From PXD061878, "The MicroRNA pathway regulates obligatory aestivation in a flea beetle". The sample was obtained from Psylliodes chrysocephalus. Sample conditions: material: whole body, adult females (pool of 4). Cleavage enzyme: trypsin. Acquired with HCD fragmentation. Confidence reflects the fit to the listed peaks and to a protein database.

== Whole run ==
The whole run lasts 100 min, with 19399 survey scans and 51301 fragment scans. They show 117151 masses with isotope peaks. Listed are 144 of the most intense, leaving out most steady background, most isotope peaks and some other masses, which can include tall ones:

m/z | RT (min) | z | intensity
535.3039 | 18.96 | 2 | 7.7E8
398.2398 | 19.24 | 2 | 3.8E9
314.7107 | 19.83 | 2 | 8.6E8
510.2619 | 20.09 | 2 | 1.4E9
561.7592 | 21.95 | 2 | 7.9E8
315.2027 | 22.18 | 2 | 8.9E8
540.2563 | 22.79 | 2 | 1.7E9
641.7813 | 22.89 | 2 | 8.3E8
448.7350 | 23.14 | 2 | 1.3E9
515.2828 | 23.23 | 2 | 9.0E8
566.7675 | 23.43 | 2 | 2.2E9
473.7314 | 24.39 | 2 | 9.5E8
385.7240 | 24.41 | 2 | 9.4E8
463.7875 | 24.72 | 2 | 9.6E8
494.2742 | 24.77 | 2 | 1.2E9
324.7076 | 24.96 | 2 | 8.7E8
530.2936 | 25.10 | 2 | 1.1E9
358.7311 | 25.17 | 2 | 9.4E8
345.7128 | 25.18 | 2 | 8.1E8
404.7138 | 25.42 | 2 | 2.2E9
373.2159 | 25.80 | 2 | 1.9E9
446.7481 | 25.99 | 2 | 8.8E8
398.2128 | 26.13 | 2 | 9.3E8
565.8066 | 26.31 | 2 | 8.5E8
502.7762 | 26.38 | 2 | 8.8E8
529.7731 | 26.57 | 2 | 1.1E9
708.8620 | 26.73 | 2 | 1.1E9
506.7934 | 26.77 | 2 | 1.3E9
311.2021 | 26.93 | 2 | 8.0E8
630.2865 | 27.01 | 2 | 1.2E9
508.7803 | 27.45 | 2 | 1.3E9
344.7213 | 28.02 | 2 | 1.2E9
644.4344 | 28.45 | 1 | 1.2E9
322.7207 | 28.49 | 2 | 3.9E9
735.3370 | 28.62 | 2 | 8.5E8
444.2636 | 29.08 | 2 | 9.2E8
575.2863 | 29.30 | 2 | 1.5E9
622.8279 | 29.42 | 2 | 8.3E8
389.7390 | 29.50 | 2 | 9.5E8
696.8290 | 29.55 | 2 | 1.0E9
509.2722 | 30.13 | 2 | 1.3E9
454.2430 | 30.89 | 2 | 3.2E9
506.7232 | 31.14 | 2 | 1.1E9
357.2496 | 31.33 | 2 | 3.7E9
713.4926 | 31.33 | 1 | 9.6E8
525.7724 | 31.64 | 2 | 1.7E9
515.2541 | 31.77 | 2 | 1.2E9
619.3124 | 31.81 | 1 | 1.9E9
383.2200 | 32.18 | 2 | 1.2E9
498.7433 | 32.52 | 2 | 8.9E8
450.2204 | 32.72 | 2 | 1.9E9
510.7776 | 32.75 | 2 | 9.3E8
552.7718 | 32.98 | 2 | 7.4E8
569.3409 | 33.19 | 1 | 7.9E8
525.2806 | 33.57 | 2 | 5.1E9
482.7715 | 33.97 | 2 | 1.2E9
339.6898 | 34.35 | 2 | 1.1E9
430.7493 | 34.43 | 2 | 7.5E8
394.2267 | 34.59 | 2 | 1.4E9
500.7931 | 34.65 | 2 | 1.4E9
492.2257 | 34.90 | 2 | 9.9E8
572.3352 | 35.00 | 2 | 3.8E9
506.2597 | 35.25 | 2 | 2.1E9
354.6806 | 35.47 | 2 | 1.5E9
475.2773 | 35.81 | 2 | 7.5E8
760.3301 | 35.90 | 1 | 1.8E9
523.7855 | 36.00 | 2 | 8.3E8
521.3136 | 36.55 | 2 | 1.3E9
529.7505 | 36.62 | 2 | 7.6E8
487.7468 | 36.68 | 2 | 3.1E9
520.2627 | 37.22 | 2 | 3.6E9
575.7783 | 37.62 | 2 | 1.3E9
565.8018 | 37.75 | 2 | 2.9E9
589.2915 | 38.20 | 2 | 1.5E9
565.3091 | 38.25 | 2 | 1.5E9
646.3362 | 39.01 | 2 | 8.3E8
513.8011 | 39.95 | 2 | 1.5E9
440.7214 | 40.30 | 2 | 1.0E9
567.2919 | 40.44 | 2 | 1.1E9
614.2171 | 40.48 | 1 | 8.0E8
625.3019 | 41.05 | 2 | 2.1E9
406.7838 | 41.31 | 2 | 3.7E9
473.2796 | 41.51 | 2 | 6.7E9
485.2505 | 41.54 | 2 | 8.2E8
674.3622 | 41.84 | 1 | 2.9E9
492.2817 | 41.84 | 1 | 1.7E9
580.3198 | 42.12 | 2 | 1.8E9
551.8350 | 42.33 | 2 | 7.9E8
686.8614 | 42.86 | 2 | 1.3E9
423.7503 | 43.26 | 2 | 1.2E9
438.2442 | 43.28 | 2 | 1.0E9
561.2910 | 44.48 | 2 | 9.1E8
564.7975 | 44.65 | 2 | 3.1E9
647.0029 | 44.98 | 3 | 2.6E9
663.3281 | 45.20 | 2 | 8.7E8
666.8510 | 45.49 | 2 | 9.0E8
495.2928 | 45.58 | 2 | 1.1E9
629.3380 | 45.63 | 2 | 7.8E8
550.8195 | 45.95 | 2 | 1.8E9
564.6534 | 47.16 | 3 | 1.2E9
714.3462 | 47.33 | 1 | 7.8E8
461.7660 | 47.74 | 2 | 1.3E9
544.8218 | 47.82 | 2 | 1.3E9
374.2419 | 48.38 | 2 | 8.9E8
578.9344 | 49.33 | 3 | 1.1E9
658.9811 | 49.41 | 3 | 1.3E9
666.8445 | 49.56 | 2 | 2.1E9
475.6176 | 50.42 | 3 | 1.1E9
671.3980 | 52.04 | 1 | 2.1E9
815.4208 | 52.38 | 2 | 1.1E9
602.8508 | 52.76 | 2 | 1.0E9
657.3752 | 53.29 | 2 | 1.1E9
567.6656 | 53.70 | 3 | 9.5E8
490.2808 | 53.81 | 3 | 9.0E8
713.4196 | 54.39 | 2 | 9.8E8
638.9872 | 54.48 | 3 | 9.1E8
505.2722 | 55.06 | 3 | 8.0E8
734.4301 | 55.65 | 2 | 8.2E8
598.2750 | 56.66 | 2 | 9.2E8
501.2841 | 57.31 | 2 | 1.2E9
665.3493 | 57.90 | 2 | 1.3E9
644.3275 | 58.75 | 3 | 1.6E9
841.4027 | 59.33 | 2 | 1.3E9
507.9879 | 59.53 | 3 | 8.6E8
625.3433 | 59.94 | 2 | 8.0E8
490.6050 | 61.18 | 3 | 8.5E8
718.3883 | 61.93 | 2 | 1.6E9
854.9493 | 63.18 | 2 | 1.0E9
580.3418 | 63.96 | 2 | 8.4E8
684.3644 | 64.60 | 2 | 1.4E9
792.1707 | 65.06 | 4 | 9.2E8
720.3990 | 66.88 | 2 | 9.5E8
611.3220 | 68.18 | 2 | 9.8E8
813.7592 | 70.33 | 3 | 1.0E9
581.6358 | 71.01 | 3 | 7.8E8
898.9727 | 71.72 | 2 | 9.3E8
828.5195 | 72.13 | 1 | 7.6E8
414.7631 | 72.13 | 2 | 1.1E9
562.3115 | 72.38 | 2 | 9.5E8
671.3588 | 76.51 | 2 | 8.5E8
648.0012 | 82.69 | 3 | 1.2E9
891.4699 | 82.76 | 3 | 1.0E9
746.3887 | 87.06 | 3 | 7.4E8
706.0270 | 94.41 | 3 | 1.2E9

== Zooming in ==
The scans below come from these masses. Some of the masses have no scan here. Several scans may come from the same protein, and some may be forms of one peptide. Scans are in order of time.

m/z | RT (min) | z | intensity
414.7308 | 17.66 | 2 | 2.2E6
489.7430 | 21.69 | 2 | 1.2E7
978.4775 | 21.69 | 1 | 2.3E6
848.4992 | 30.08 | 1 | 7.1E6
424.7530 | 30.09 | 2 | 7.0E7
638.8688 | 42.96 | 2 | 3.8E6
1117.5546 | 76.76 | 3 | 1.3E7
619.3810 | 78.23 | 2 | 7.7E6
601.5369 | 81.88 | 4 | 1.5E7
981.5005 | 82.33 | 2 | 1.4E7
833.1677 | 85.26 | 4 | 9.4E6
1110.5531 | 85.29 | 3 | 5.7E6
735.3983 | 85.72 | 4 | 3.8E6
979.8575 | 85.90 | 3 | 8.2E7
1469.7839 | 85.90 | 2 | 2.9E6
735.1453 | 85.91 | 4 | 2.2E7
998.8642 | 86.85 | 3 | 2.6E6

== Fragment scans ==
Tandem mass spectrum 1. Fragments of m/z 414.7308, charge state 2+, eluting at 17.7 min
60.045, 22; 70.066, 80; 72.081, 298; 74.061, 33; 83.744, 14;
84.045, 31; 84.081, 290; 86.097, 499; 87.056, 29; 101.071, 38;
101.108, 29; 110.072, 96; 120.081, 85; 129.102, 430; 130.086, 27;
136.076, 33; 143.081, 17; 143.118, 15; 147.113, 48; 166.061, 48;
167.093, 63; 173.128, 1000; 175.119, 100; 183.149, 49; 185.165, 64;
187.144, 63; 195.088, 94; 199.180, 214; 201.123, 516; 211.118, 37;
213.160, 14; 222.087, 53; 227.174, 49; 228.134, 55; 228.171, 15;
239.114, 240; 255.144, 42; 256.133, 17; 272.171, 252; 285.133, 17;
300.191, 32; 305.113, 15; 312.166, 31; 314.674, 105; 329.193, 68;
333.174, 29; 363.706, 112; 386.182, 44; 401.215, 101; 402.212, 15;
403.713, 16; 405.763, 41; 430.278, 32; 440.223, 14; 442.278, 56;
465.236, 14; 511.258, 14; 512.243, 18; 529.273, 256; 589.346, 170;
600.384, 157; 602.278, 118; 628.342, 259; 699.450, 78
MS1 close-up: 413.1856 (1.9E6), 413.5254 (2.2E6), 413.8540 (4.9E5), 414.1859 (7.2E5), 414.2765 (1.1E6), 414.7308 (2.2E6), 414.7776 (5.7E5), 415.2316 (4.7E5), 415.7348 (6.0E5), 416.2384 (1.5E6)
Candidate: SLVQEPR
Match confidence: 98%
Assigned peaks: 60.045 -> a1 | 70.066 -> imm. P | 72.081 -> imm. V | 84.045 -> imm. E-18 | 86.097 -> imm. L/I | 101.071 -> imm. Q | 173.128 -> a2 | 175.119 -> y1 | 185.165 -> int(LV-28) | 201.123 -> b2 | 213.160 -> int(LV) | 228.134 -> int(VQ) | 255.144 -> y2-17 | 256.133 -> y4-18^2 | 272.171 -> y2 | 300.191 -> b3 | 314.674 -> y5^2 | 401.215 -> y3 | 511.258 -> y4-18 | 512.243 -> y4-17 | 529.273 -> y4 | 628.342 -> y5

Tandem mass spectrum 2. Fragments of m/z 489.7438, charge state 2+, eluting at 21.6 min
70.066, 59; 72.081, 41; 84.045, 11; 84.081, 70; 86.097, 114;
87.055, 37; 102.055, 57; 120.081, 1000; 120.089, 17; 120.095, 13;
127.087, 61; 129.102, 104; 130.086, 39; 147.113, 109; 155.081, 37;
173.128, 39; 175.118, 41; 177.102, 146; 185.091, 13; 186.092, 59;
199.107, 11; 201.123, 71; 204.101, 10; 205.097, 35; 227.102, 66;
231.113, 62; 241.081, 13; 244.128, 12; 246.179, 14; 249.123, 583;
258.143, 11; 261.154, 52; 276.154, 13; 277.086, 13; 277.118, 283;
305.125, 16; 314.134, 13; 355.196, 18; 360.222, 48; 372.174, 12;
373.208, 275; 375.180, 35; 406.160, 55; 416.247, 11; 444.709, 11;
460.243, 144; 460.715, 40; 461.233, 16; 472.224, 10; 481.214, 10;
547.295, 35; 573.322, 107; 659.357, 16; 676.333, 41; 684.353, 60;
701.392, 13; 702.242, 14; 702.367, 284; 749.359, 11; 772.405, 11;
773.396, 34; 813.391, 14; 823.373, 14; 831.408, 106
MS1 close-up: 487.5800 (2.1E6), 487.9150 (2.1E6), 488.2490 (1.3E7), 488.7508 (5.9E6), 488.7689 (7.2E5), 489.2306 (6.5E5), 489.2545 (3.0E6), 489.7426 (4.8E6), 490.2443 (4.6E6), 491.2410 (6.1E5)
Candidate: FEELSPEK
Match confidence: 99%
Assigned peaks: 70.066 -> imm. P | 84.045 -> imm. E-18 | 84.081 -> imm. K-17 | 86.097 -> imm. L/I | 102.055 -> imm. E | 120.081 -> imm. F | 129.102 -> y1-18 | 130.086 -> y1-17 | 147.113 -> y1 | 173.128 -> int(LS-28) | 185.091 -> int(SP) | 199.107 -> int(PE-28) | 201.123 -> int(LS) | 227.102 -> int(PE) | 249.123 -> a2 | 258.143 -> y2-18 | 276.154 -> y2 | 277.118 -> b2 | 314.134 -> int(SPE) | 355.196 -> y3-18 | 372.174 -> int(EEL) | 373.208 -> y3 | 406.160 -> b3 | 460.243 -> y4 | 573.322 -> y5 | 684.353 -> y6-18 | 702.367 -> y6 | 813.391 -> y7-18 | 831.408 -> y7

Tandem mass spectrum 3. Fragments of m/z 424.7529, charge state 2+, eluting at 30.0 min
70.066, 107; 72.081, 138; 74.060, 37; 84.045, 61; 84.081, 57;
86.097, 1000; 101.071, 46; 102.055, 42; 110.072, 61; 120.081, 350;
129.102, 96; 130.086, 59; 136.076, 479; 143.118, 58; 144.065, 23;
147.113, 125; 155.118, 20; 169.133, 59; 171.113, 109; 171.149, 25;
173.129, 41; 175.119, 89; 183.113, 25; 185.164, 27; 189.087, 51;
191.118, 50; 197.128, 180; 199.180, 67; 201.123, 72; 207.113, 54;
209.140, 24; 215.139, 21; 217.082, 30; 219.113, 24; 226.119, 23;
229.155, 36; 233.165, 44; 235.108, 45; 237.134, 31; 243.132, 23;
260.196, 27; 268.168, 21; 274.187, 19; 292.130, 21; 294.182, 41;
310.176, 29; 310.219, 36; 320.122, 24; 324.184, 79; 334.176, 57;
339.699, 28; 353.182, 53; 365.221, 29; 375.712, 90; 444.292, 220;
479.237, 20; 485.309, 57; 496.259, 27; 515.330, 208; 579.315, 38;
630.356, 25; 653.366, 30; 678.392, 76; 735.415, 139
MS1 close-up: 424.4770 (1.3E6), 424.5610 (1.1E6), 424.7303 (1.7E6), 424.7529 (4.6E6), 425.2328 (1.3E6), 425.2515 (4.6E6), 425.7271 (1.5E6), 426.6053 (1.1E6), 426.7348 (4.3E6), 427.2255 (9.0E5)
Candidate: LGYAGLVR
Match confidence: 99%
Assigned peaks: 72.081 -> imm. V | 86.097 -> imm. L/I | 136.076 -> imm. Y | 143.118 -> a2 | 171.113 -> b2 | 175.119 -> y1 | 207.113 -> int(YA-28) | 235.108 -> int(YA) | 274.187 -> y2 | 292.130 -> int(GYA) | 334.176 -> b3 | 339.699 -> y6^2 | 444.292 -> y4 | 515.330 -> y5 | 678.392 -> y6 | 735.415 -> y7

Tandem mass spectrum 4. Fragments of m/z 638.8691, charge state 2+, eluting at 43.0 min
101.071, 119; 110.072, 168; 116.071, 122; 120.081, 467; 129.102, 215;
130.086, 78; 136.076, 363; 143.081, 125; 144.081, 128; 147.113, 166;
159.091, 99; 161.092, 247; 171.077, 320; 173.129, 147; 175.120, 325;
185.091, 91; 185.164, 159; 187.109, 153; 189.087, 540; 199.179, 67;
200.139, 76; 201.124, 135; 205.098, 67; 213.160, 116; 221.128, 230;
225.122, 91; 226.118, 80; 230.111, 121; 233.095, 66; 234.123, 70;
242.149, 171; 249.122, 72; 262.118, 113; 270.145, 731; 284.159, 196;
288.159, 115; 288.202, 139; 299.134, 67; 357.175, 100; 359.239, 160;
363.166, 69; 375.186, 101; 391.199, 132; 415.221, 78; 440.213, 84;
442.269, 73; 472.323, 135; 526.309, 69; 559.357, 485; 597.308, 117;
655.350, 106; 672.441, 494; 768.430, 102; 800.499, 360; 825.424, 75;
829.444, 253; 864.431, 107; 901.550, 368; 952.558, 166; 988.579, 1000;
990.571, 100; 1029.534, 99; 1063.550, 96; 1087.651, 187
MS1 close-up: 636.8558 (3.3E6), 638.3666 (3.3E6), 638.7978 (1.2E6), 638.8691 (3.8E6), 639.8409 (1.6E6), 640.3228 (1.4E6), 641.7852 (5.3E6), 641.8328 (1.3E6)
Candidate: STVSTQLSLALR with an M+1 precursor
Match confidence: 99%
Assigned peaks: 101.071 -> imm. Q | 161.092 -> a2 | 171.077 -> b2-18 | 173.129 -> int(TV-28) | 175.120 -> y1 | 187.109 -> int(VS) | 189.087 -> b2 | 201.124 -> int(TV) | 242.149 -> int(QL) | 270.145 -> b3-18 | 288.159 -> b3 | 288.202 -> y2 | 357.175 -> b4-18 | 359.239 -> y3 | 375.186 -> b4 | 442.269 -> y8-18^2 | 472.323 -> y4 | 559.357 -> y5 | 672.441 -> y6 | 800.499 -> y7 | 901.550 -> y8 | 988.579 -> y9 | 1087.651 -> y10

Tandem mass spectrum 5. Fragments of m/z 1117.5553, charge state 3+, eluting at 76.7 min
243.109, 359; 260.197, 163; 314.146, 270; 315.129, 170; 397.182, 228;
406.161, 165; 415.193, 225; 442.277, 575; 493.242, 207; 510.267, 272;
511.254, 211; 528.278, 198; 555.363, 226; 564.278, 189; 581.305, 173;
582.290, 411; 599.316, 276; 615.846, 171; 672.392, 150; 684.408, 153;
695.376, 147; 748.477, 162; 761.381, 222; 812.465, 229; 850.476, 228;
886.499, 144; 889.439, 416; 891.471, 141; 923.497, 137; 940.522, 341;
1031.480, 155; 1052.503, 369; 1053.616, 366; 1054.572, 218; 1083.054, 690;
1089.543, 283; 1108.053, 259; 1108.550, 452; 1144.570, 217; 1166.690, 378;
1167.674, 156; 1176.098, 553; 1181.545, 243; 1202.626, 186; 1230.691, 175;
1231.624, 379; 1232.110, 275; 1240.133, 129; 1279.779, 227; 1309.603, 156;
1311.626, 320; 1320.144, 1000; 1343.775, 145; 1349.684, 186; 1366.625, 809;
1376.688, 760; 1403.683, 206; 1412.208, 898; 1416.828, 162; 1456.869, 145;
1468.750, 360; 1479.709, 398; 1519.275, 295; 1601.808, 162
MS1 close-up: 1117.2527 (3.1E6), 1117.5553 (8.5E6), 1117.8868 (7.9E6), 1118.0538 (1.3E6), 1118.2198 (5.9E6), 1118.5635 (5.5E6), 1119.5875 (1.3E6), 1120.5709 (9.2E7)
Candidate: NAGATLAIC[Carbamidomethyl]QWGFDDEANHLLLQQELPAVR
Match confidence: 99%
Assigned peaks: 243.109 -> b3 | 314.146 -> b4 | 315.129 -> int(EAN) | 397.182 -> b5-18 | 415.193 -> b5 | 442.277 -> y4 | 510.267 -> b6-18 | 511.254 -> b6-17 | 528.278 -> b6 | 555.363 -> y5 | 581.305 -> b7-18 | 582.290 -> b7-17 | 599.316 -> b7 | 684.408 -> y6 | 695.376 -> b8-17 | 812.465 -> y7 | 923.497 -> y16^2 | 940.522 -> y8 | 1053.616 -> y9 | 1083.054 -> y19^2 | 1166.690 -> y10 | 1176.098 -> y20^2 | 1231.624 -> y21-17^2 | 1240.133 -> y21^2 | 1279.779 -> y11 | 1311.626 -> y22-17^2 | 1320.144 -> y22^2 | 1376.688 -> y23^2 | 1403.683 -> y24-17^2 | 1412.208 -> y24^2 | 1416.828 -> y12 | 1468.750 -> y25^2 | 1519.275 -> y26^2

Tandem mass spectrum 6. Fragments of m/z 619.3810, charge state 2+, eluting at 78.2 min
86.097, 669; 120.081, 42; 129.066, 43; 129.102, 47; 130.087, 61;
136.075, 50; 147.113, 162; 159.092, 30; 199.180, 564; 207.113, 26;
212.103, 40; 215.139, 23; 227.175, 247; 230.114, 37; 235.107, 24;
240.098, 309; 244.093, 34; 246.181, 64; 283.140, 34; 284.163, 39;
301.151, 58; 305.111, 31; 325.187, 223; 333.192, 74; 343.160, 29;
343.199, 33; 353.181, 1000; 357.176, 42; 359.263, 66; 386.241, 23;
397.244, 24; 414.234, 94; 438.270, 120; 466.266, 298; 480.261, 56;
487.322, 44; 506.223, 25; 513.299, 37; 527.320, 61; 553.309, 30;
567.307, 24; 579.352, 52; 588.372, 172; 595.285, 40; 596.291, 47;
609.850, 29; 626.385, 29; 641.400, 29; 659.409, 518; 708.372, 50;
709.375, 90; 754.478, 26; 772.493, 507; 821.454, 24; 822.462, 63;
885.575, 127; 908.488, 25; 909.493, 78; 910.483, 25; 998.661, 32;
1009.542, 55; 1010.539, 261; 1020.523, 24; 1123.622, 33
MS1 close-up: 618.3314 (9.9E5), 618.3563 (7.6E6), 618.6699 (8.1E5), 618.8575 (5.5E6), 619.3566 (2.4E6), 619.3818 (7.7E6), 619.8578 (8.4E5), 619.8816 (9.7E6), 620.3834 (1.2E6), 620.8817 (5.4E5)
Candidate: [Gln->pyro-Glu]-QQLLLATQLVK
Match confidence: 99%
Assigned peaks: 86.097 -> imm. L/I | 129.102 -> y1-18 | 130.087 -> y1-17 | 147.113 -> y1 | 212.103 -> a2 | 230.114 -> int(TQ) | 240.098 -> b2 | 246.181 -> y2 | 283.140 -> int(ATQ-18) | 301.151 -> int(ATQ) | 325.187 -> a3 | 343.199 -> int(TQL) | 353.181 -> b3 | 359.263 -> y3 | 414.234 -> int(LATQ) | 438.270 -> a4 | 466.266 -> b4 | 487.322 -> y4 | 579.352 -> b5 | 588.372 -> y5 | 641.400 -> y6-18 | 659.409 -> y6 | 754.478 -> y7-18 | 772.493 -> y7 | 885.575 -> y8 | 998.661 -> y9
Likely co-fragmented peptide: LLTSIIDFWK/2 at m/z 618.36, with 227.175 -> b2 | 333.192 -> y2 | 480.261 -> y3 | 595.285 -> y4 | 708.372 -> y5 | 821.454 -> y6 | 908.488 -> y7 | 1009.542 -> y8

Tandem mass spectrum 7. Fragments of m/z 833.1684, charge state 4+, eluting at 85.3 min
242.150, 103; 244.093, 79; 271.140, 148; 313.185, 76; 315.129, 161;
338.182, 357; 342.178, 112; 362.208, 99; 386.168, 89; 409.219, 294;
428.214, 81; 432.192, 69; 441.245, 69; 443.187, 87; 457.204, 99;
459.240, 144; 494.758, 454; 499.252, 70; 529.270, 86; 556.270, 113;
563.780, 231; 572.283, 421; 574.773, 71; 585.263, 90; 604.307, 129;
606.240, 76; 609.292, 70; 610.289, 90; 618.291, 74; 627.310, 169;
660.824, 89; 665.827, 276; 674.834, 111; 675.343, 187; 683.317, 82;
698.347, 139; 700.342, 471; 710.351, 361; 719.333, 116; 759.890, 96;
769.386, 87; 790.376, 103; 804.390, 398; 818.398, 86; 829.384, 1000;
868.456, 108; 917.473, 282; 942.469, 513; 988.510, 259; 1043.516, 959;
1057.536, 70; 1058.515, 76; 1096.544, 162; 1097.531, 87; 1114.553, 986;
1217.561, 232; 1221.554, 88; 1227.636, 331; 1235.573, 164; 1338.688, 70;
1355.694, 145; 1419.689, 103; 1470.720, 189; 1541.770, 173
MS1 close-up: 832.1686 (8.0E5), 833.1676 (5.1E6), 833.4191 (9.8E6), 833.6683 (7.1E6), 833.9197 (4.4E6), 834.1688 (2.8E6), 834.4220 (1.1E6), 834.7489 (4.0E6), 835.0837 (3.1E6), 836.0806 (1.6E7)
Candidate: VVYGGGAAEIAC[Carbamidomethyl]SLAVAAQADQLATLEQYAYR
Match confidence: 99%
Assigned peaks: 242.150 -> int(QL) | 244.093 -> int(DQ) | 271.140 -> int(AAQ) | 313.185 -> int(QLA) | 315.129 -> int(QAD) | 338.182 -> y2 | 342.178 -> int(AAQA) | 362.208 -> b3 | 386.168 -> int(AQAD) | 409.219 -> y3 | 428.214 -> int(ADQL) | 432.192 -> int(IAC[Carbamidomethyl]S) | 443.187 -> int(QADQ) | 572.283 -> y4 | 604.307 -> b7 | 675.343 -> b8 | 683.317 -> y5-17 | 700.342 -> y5 | 804.390 -> b9 | 829.384 -> y6 | 917.473 -> b10 | 942.469 -> y7 | 988.510 -> b11 | 1043.516 -> y8 | 1096.544 -> y9-18 | 1097.531 -> y9-17 | 1114.553 -> y9 | 1217.561 -> b13-18 | 1227.636 -> y10 | 1235.573 -> b13 | 1355.694 -> y11 | 1419.689 -> b15 | 1470.720 -> y12 | 1541.770 -> y13

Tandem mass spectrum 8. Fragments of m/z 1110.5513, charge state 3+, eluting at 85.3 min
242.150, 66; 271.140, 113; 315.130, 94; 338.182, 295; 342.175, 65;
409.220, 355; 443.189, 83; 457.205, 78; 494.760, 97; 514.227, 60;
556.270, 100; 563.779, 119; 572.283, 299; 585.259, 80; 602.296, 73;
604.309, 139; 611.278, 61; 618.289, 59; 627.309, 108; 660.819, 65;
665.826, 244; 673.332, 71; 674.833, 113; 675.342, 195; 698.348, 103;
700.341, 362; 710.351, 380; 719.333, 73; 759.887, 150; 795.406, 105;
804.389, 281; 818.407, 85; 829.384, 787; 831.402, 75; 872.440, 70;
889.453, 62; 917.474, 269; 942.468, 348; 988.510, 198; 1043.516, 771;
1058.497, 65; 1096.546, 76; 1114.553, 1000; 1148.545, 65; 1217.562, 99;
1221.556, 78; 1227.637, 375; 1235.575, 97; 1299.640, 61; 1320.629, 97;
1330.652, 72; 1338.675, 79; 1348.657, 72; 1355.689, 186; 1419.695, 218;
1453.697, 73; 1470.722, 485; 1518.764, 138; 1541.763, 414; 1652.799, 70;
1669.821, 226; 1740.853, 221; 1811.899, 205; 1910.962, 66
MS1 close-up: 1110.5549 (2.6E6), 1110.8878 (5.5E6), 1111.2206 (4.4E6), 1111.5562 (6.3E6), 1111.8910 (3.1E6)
Same neutral mass as scan 7, at another charge and at about the same time. The peaks in common include scan 7's y6, y7, y8, y9, y10, y11, y12 and y13.
Candidate: VVYGGGAAEIAC[Carbamidomethyl]SLAVAAQADQLATLEQYAYR
Match confidence: 99%
Assigned peaks: 242.150 -> int(QL) | 271.140 -> int(AAQ) | 315.130 -> int(QAD) | 338.182 -> y2 | 342.175 -> int(AAQA) | 409.220 -> y3 | 443.189 -> int(QADQ) | 572.283 -> y4 | 604.309 -> b7 | 675.342 -> b8 | 700.341 -> y5 | 804.389 -> b9 | 829.384 -> y6 | 917.474 -> b10 | 942.468 -> y7 | 988.510 -> b11 | 1043.516 -> y8 | 1096.546 -> y9-18 | 1114.553 -> y9 | 1148.545 -> b12 | 1217.562 -> b13-18 | 1227.637 -> y10 | 1235.575 -> b13 | 1330.652 -> b14-18 | 1338.675 -> y11-17 | 1348.657 -> b14 | 1355.689 -> y11 | 1419.695 -> b15 | 1453.697 -> y12-17 | 1470.722 -> y12 | 1518.764 -> b16 | 1541.763 -> y13 | 1652.799 -> y14-17 | 1669.821 -> y14 | 1740.853 -> y15 | 1811.899 -> y16 | 1910.962 -> y17

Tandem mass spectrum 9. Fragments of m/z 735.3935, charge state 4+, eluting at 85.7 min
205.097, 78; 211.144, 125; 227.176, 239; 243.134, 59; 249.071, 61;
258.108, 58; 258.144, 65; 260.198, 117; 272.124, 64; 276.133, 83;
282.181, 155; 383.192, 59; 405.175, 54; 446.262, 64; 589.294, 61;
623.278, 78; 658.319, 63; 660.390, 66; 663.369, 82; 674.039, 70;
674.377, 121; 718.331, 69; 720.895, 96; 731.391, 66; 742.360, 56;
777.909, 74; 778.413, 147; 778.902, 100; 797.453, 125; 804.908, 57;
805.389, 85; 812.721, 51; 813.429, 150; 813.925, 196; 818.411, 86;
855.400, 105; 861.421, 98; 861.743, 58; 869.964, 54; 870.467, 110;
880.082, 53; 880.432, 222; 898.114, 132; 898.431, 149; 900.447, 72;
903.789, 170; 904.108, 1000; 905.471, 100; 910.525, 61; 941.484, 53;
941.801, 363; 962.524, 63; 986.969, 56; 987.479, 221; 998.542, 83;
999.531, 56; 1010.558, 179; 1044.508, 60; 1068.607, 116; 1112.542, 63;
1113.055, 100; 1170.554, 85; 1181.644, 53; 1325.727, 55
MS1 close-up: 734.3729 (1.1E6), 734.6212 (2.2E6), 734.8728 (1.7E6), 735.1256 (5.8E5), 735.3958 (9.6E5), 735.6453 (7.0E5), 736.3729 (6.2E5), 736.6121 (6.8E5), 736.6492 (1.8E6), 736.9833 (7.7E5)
Candidate: GFAEALESIPLALADNSGLSAIHTLGEIK with an M+1 precursor
Match confidence: 70%
Not ruled out: GFAEALESIPLALADN[Deamidated]SGLSAIHTLGEIK [15%]
Either deamidation, or the instrument picked a heavier isotope.
Assigned peaks (first sequence): 205.097 -> b2 | 258.144 -> int(SGL) | 260.198 -> y2 | 272.124 -> int(AEA) | 276.133 -> b3 | 282.181 -> int(PLA) | 405.175 -> b4 | 446.262 -> y4 | 589.294 -> b6 | 660.390 -> y6 | 663.369 -> y13^2 | 674.039 -> y20^3 | 674.377 -> y20^3+i | 718.331 -> b7 | 777.909 -> y15^2 | 778.413 -> y15^2+i | 797.453 -> y7 | 804.908 -> y16-17^2 | 813.429 -> y16^2 | 813.925 -> y16^2+i | 869.964 -> y17^2 | 870.467 -> y17^2+i | 900.447 -> b9-18 | 910.525 -> y8 | 1010.558 -> y20^2 | 1068.607 -> y10 | 1181.644 -> b12-18 | 1325.727 -> y13

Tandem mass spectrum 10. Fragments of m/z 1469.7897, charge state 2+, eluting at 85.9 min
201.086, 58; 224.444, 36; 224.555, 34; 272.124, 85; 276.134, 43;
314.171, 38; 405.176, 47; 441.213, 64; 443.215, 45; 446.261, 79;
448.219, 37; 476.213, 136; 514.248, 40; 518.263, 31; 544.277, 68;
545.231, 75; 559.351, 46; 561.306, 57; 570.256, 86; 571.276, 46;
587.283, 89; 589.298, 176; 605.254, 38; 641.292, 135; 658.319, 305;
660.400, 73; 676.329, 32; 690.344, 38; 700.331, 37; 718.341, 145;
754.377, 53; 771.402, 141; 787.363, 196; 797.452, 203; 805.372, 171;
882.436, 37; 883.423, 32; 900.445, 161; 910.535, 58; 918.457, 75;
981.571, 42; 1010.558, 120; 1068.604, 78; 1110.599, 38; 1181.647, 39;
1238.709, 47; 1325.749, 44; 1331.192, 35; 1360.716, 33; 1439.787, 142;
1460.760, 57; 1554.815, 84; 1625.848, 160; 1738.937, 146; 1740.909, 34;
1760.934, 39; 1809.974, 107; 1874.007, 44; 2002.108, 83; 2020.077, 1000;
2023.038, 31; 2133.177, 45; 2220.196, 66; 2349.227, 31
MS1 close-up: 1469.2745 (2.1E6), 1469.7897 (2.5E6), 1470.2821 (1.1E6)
Candidate: GFAEALESIPLALADNSGLSAIHTLGEIK with an M+1 precursor
Match confidence: 99%
Assigned peaks: 201.086 -> int(AE) | 272.124 -> int(AEA) | 276.134 -> b3 | 314.171 -> int(EAL) | 405.176 -> b4 | 443.215 -> int(EALE) | 446.261 -> y4 | 448.219 -> a5 | 476.213 -> b5 | 559.351 -> y5 | 561.306 -> a6 | 589.298 -> b6 | 690.344 -> a7 | 700.331 -> b7-18 | 718.341 -> b7 | 787.363 -> b8-18 | 797.452 -> y7 | 805.372 -> b8 | 900.445 -> b9-18 | 910.535 -> y8 | 918.457 -> b9 | 981.571 -> y9 | 1010.558 -> y20^2 | 1068.604 -> y10 | 1238.709 -> y12 | 1325.749 -> y13 | 1439.787 -> y14 | 1460.760 -> precursor-17^2 | 1554.815 -> y15 | 1625.848 -> y16 | 1738.937 -> y17 | 1809.974 -> y18 | 2002.108 -> y20-18 | 2133.177 -> y21

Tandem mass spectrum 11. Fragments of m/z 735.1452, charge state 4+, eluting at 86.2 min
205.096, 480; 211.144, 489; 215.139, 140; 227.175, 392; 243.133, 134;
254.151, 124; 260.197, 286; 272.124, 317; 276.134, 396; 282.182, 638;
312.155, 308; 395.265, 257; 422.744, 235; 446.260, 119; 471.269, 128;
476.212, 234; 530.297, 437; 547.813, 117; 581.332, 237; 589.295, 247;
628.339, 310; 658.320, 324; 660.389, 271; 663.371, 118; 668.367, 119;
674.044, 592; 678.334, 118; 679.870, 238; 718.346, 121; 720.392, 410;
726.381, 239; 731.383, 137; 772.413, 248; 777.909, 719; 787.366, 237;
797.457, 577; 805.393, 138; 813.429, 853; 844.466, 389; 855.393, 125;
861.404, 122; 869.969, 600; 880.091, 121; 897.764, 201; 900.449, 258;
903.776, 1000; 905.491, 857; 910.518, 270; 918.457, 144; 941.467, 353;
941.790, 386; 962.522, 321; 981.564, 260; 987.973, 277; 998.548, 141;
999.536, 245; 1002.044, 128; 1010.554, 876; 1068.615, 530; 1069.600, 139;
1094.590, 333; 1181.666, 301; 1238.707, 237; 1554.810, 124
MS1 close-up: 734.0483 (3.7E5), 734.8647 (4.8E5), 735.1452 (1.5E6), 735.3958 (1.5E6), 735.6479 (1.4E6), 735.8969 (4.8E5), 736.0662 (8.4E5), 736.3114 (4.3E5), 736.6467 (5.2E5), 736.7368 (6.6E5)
Candidate: GFAEALESIPLALADNSGLSAIHTLGEIK
Match confidence: 99%
Assigned peaks: 205.096 -> b2 | 211.144 -> int(IP) | 215.139 -> int(TL) | 243.133 -> int(LE) | 260.197 -> y2 | 272.124 -> int(AEA) | 276.134 -> b3 | 282.182 -> int(PLA) | 395.265 -> int(IPLA) | 446.260 -> y4 | 476.212 -> b5 | 581.332 -> int(PLALAD) | 589.295 -> b6 | 660.389 -> y6 | 663.371 -> y13^2 | 674.044 -> y20^3 | 718.346 -> b7 | 720.392 -> y14^2 | 777.909 -> y15^2 | 787.366 -> b8-18 | 797.457 -> y7 | 813.429 -> y16^2 | 869.969 -> y17^2 | 900.449 -> b9-18 | 905.491 -> y18^2 | 910.518 -> y8 | 918.457 -> b9 | 981.564 -> y9 | 1002.044 -> y20-17^2 | 1010.554 -> y20^2 | 1068.615 -> y10 | 1181.666 -> y11 | 1238.707 -> y12 | 1554.810 -> y15

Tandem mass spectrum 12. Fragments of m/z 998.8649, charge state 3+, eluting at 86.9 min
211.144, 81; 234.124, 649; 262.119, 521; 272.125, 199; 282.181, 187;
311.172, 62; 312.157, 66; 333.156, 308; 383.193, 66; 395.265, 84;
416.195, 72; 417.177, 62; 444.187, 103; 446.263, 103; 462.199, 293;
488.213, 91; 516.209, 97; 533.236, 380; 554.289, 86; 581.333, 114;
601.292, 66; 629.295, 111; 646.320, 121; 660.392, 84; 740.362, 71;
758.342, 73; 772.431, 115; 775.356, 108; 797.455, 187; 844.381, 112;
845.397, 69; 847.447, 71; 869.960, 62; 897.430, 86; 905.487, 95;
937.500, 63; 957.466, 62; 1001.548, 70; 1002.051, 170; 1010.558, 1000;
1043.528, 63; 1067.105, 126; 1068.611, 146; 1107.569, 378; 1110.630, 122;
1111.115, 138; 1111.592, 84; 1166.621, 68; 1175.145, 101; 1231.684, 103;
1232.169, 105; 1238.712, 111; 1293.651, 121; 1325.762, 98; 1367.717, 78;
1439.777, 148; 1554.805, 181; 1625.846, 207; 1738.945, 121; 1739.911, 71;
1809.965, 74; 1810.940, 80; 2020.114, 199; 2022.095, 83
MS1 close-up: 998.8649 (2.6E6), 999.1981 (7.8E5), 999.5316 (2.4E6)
Against scan 11, this peptide measures about 57.02 Da heavier. The peaks in common include that scan's y6, y7, y10, y12, y15, y17^2, y18^2 and y20^2. Shifted by that mass: that scan's b2 to 262.119, b3 to 333.156, b5 to 533.236, b6 to 646.320, b7 to 775.356.
Candidate: [Carbamidomethyl]-GFAEALESIPLALADNSGLSAIHTLGEIK
Match confidence: 65%
Assigned peaks: 211.144 -> int(IP) | 234.124 -> a2 | 262.119 -> b2 | 272.125 -> int(AEA) | 282.181 -> int(PLA) | 333.156 -> b3 | 395.265 -> int(IPLA) | 444.187 -> b4-18 | 446.263 -> y4 | 462.199 -> b4 | 533.236 -> b5 | 581.333 -> int(PLALAD) | 646.320 -> b6 | 660.392 -> y6 | 775.356 -> b7 | 797.455 -> y7 | 844.381 -> b8-18 | 869.960 -> y17^2 | 905.487 -> y18^2 | 957.466 -> b9-18 | 1001.548 -> y20-18^2 | 1002.051 -> y20-17^2 | 1010.558 -> y20^2 | 1067.105 -> y21^2 | 1068.611 -> y10 | 1110.630 -> y22^2 | 1166.621 -> y23-17^2 | 1175.145 -> y23^2 | 1231.684 -> y24^2 | 1238.712 -> y12 | 1325.762 -> y13 | 1439.777 -> y14 | 1554.805 -> y15 | 1625.846 -> y16 | 1738.945 -> y17 | 1809.965 -> y18 | 2020.114 -> y20

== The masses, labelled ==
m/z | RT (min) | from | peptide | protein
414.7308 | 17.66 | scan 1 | SLVQEPR | T-complex protein 1 subunit epsilon (A0A9P0GH00)
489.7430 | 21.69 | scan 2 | FEELSPEK | T-complex protein 1 subunit epsilon (A0A9P0GH00)
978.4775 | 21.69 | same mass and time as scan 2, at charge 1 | FEELSPEK | T-complex protein 1 subunit epsilon (A0A9P0GH00)
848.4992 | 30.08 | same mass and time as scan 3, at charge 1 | LGYAGLVR | T-complex protein 1 subunit epsilon (A0A9P0GH00)
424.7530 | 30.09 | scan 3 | LGYAGLVR | T-complex protein 1 subunit epsilon (A0A9P0GH00)
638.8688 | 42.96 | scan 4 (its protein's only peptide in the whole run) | STVSTQLSLALR with an M+1 precursor | Cytosolic Fe-S cluster assembly factor NUBP2 homolog (A0A9P0GFZ9) (rests on one peptide)
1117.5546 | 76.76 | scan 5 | NAGATLAIC[Carbamidomethyl]QWGFDDEANHLLLQQELPAVR | T-complex protein 1 subunit epsilon (A0A9P0GH00)
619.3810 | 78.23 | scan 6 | [Gln->pyro-Glu]-QQLLLATQLVK | T-complex protein 1 subunit epsilon (A0A9P0GH00)
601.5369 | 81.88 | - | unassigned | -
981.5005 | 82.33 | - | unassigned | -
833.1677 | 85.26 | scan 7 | VVYGGGAAEIAC[Carbamidomethyl]SLAVAAQADQLATLEQYAYR | T-complex protein 1 subunit epsilon (A0A9P0GH00)
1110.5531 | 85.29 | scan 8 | VVYGGGAAEIAC[Carbamidomethyl]SLAVAAQADQLATLEQYAYR | T-complex protein 1 subunit epsilon (A0A9P0GH00)
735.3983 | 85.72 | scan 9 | GFAEALESIPLALADNSGLSAIHTLGEIK with an M+1 precursor (uncertain) | T-complex protein 1 subunit epsilon (A0A9P0GH00)
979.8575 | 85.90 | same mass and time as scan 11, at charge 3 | GFAEALESIPLALADNSGLSAIHTLGEIK | T-complex protein 1 subunit epsilon (A0A9P0GH00)
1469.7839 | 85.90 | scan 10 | GFAEALESIPLALADNSGLSAIHTLGEIK with an M+1 precursor | T-complex protein 1 subunit epsilon (A0A9P0GH00)
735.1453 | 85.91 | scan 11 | GFAEALESIPLALADNSGLSAIHTLGEIK | T-complex protein 1 subunit epsilon (A0A9P0GH00)
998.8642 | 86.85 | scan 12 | [Carbamidomethyl]-GFAEALESIPLALADNSGLSAIHTLGEIK (uncertain) | T-complex protein 1 subunit epsilon (A0A9P0GH00), if the peptide is right

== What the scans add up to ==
- Scans 1, 2, 3, 5, 6, 7, 8, 9, 10 and 11: 7 peptides of T-complex protein 1 subunit epsilon (PSYICH_LOCUS14974, A0A9P0GH00). These scans cover residues 295-324, 346-361, 412-479 and 516-526 of its 540 residues. Scan 12 may belong here too.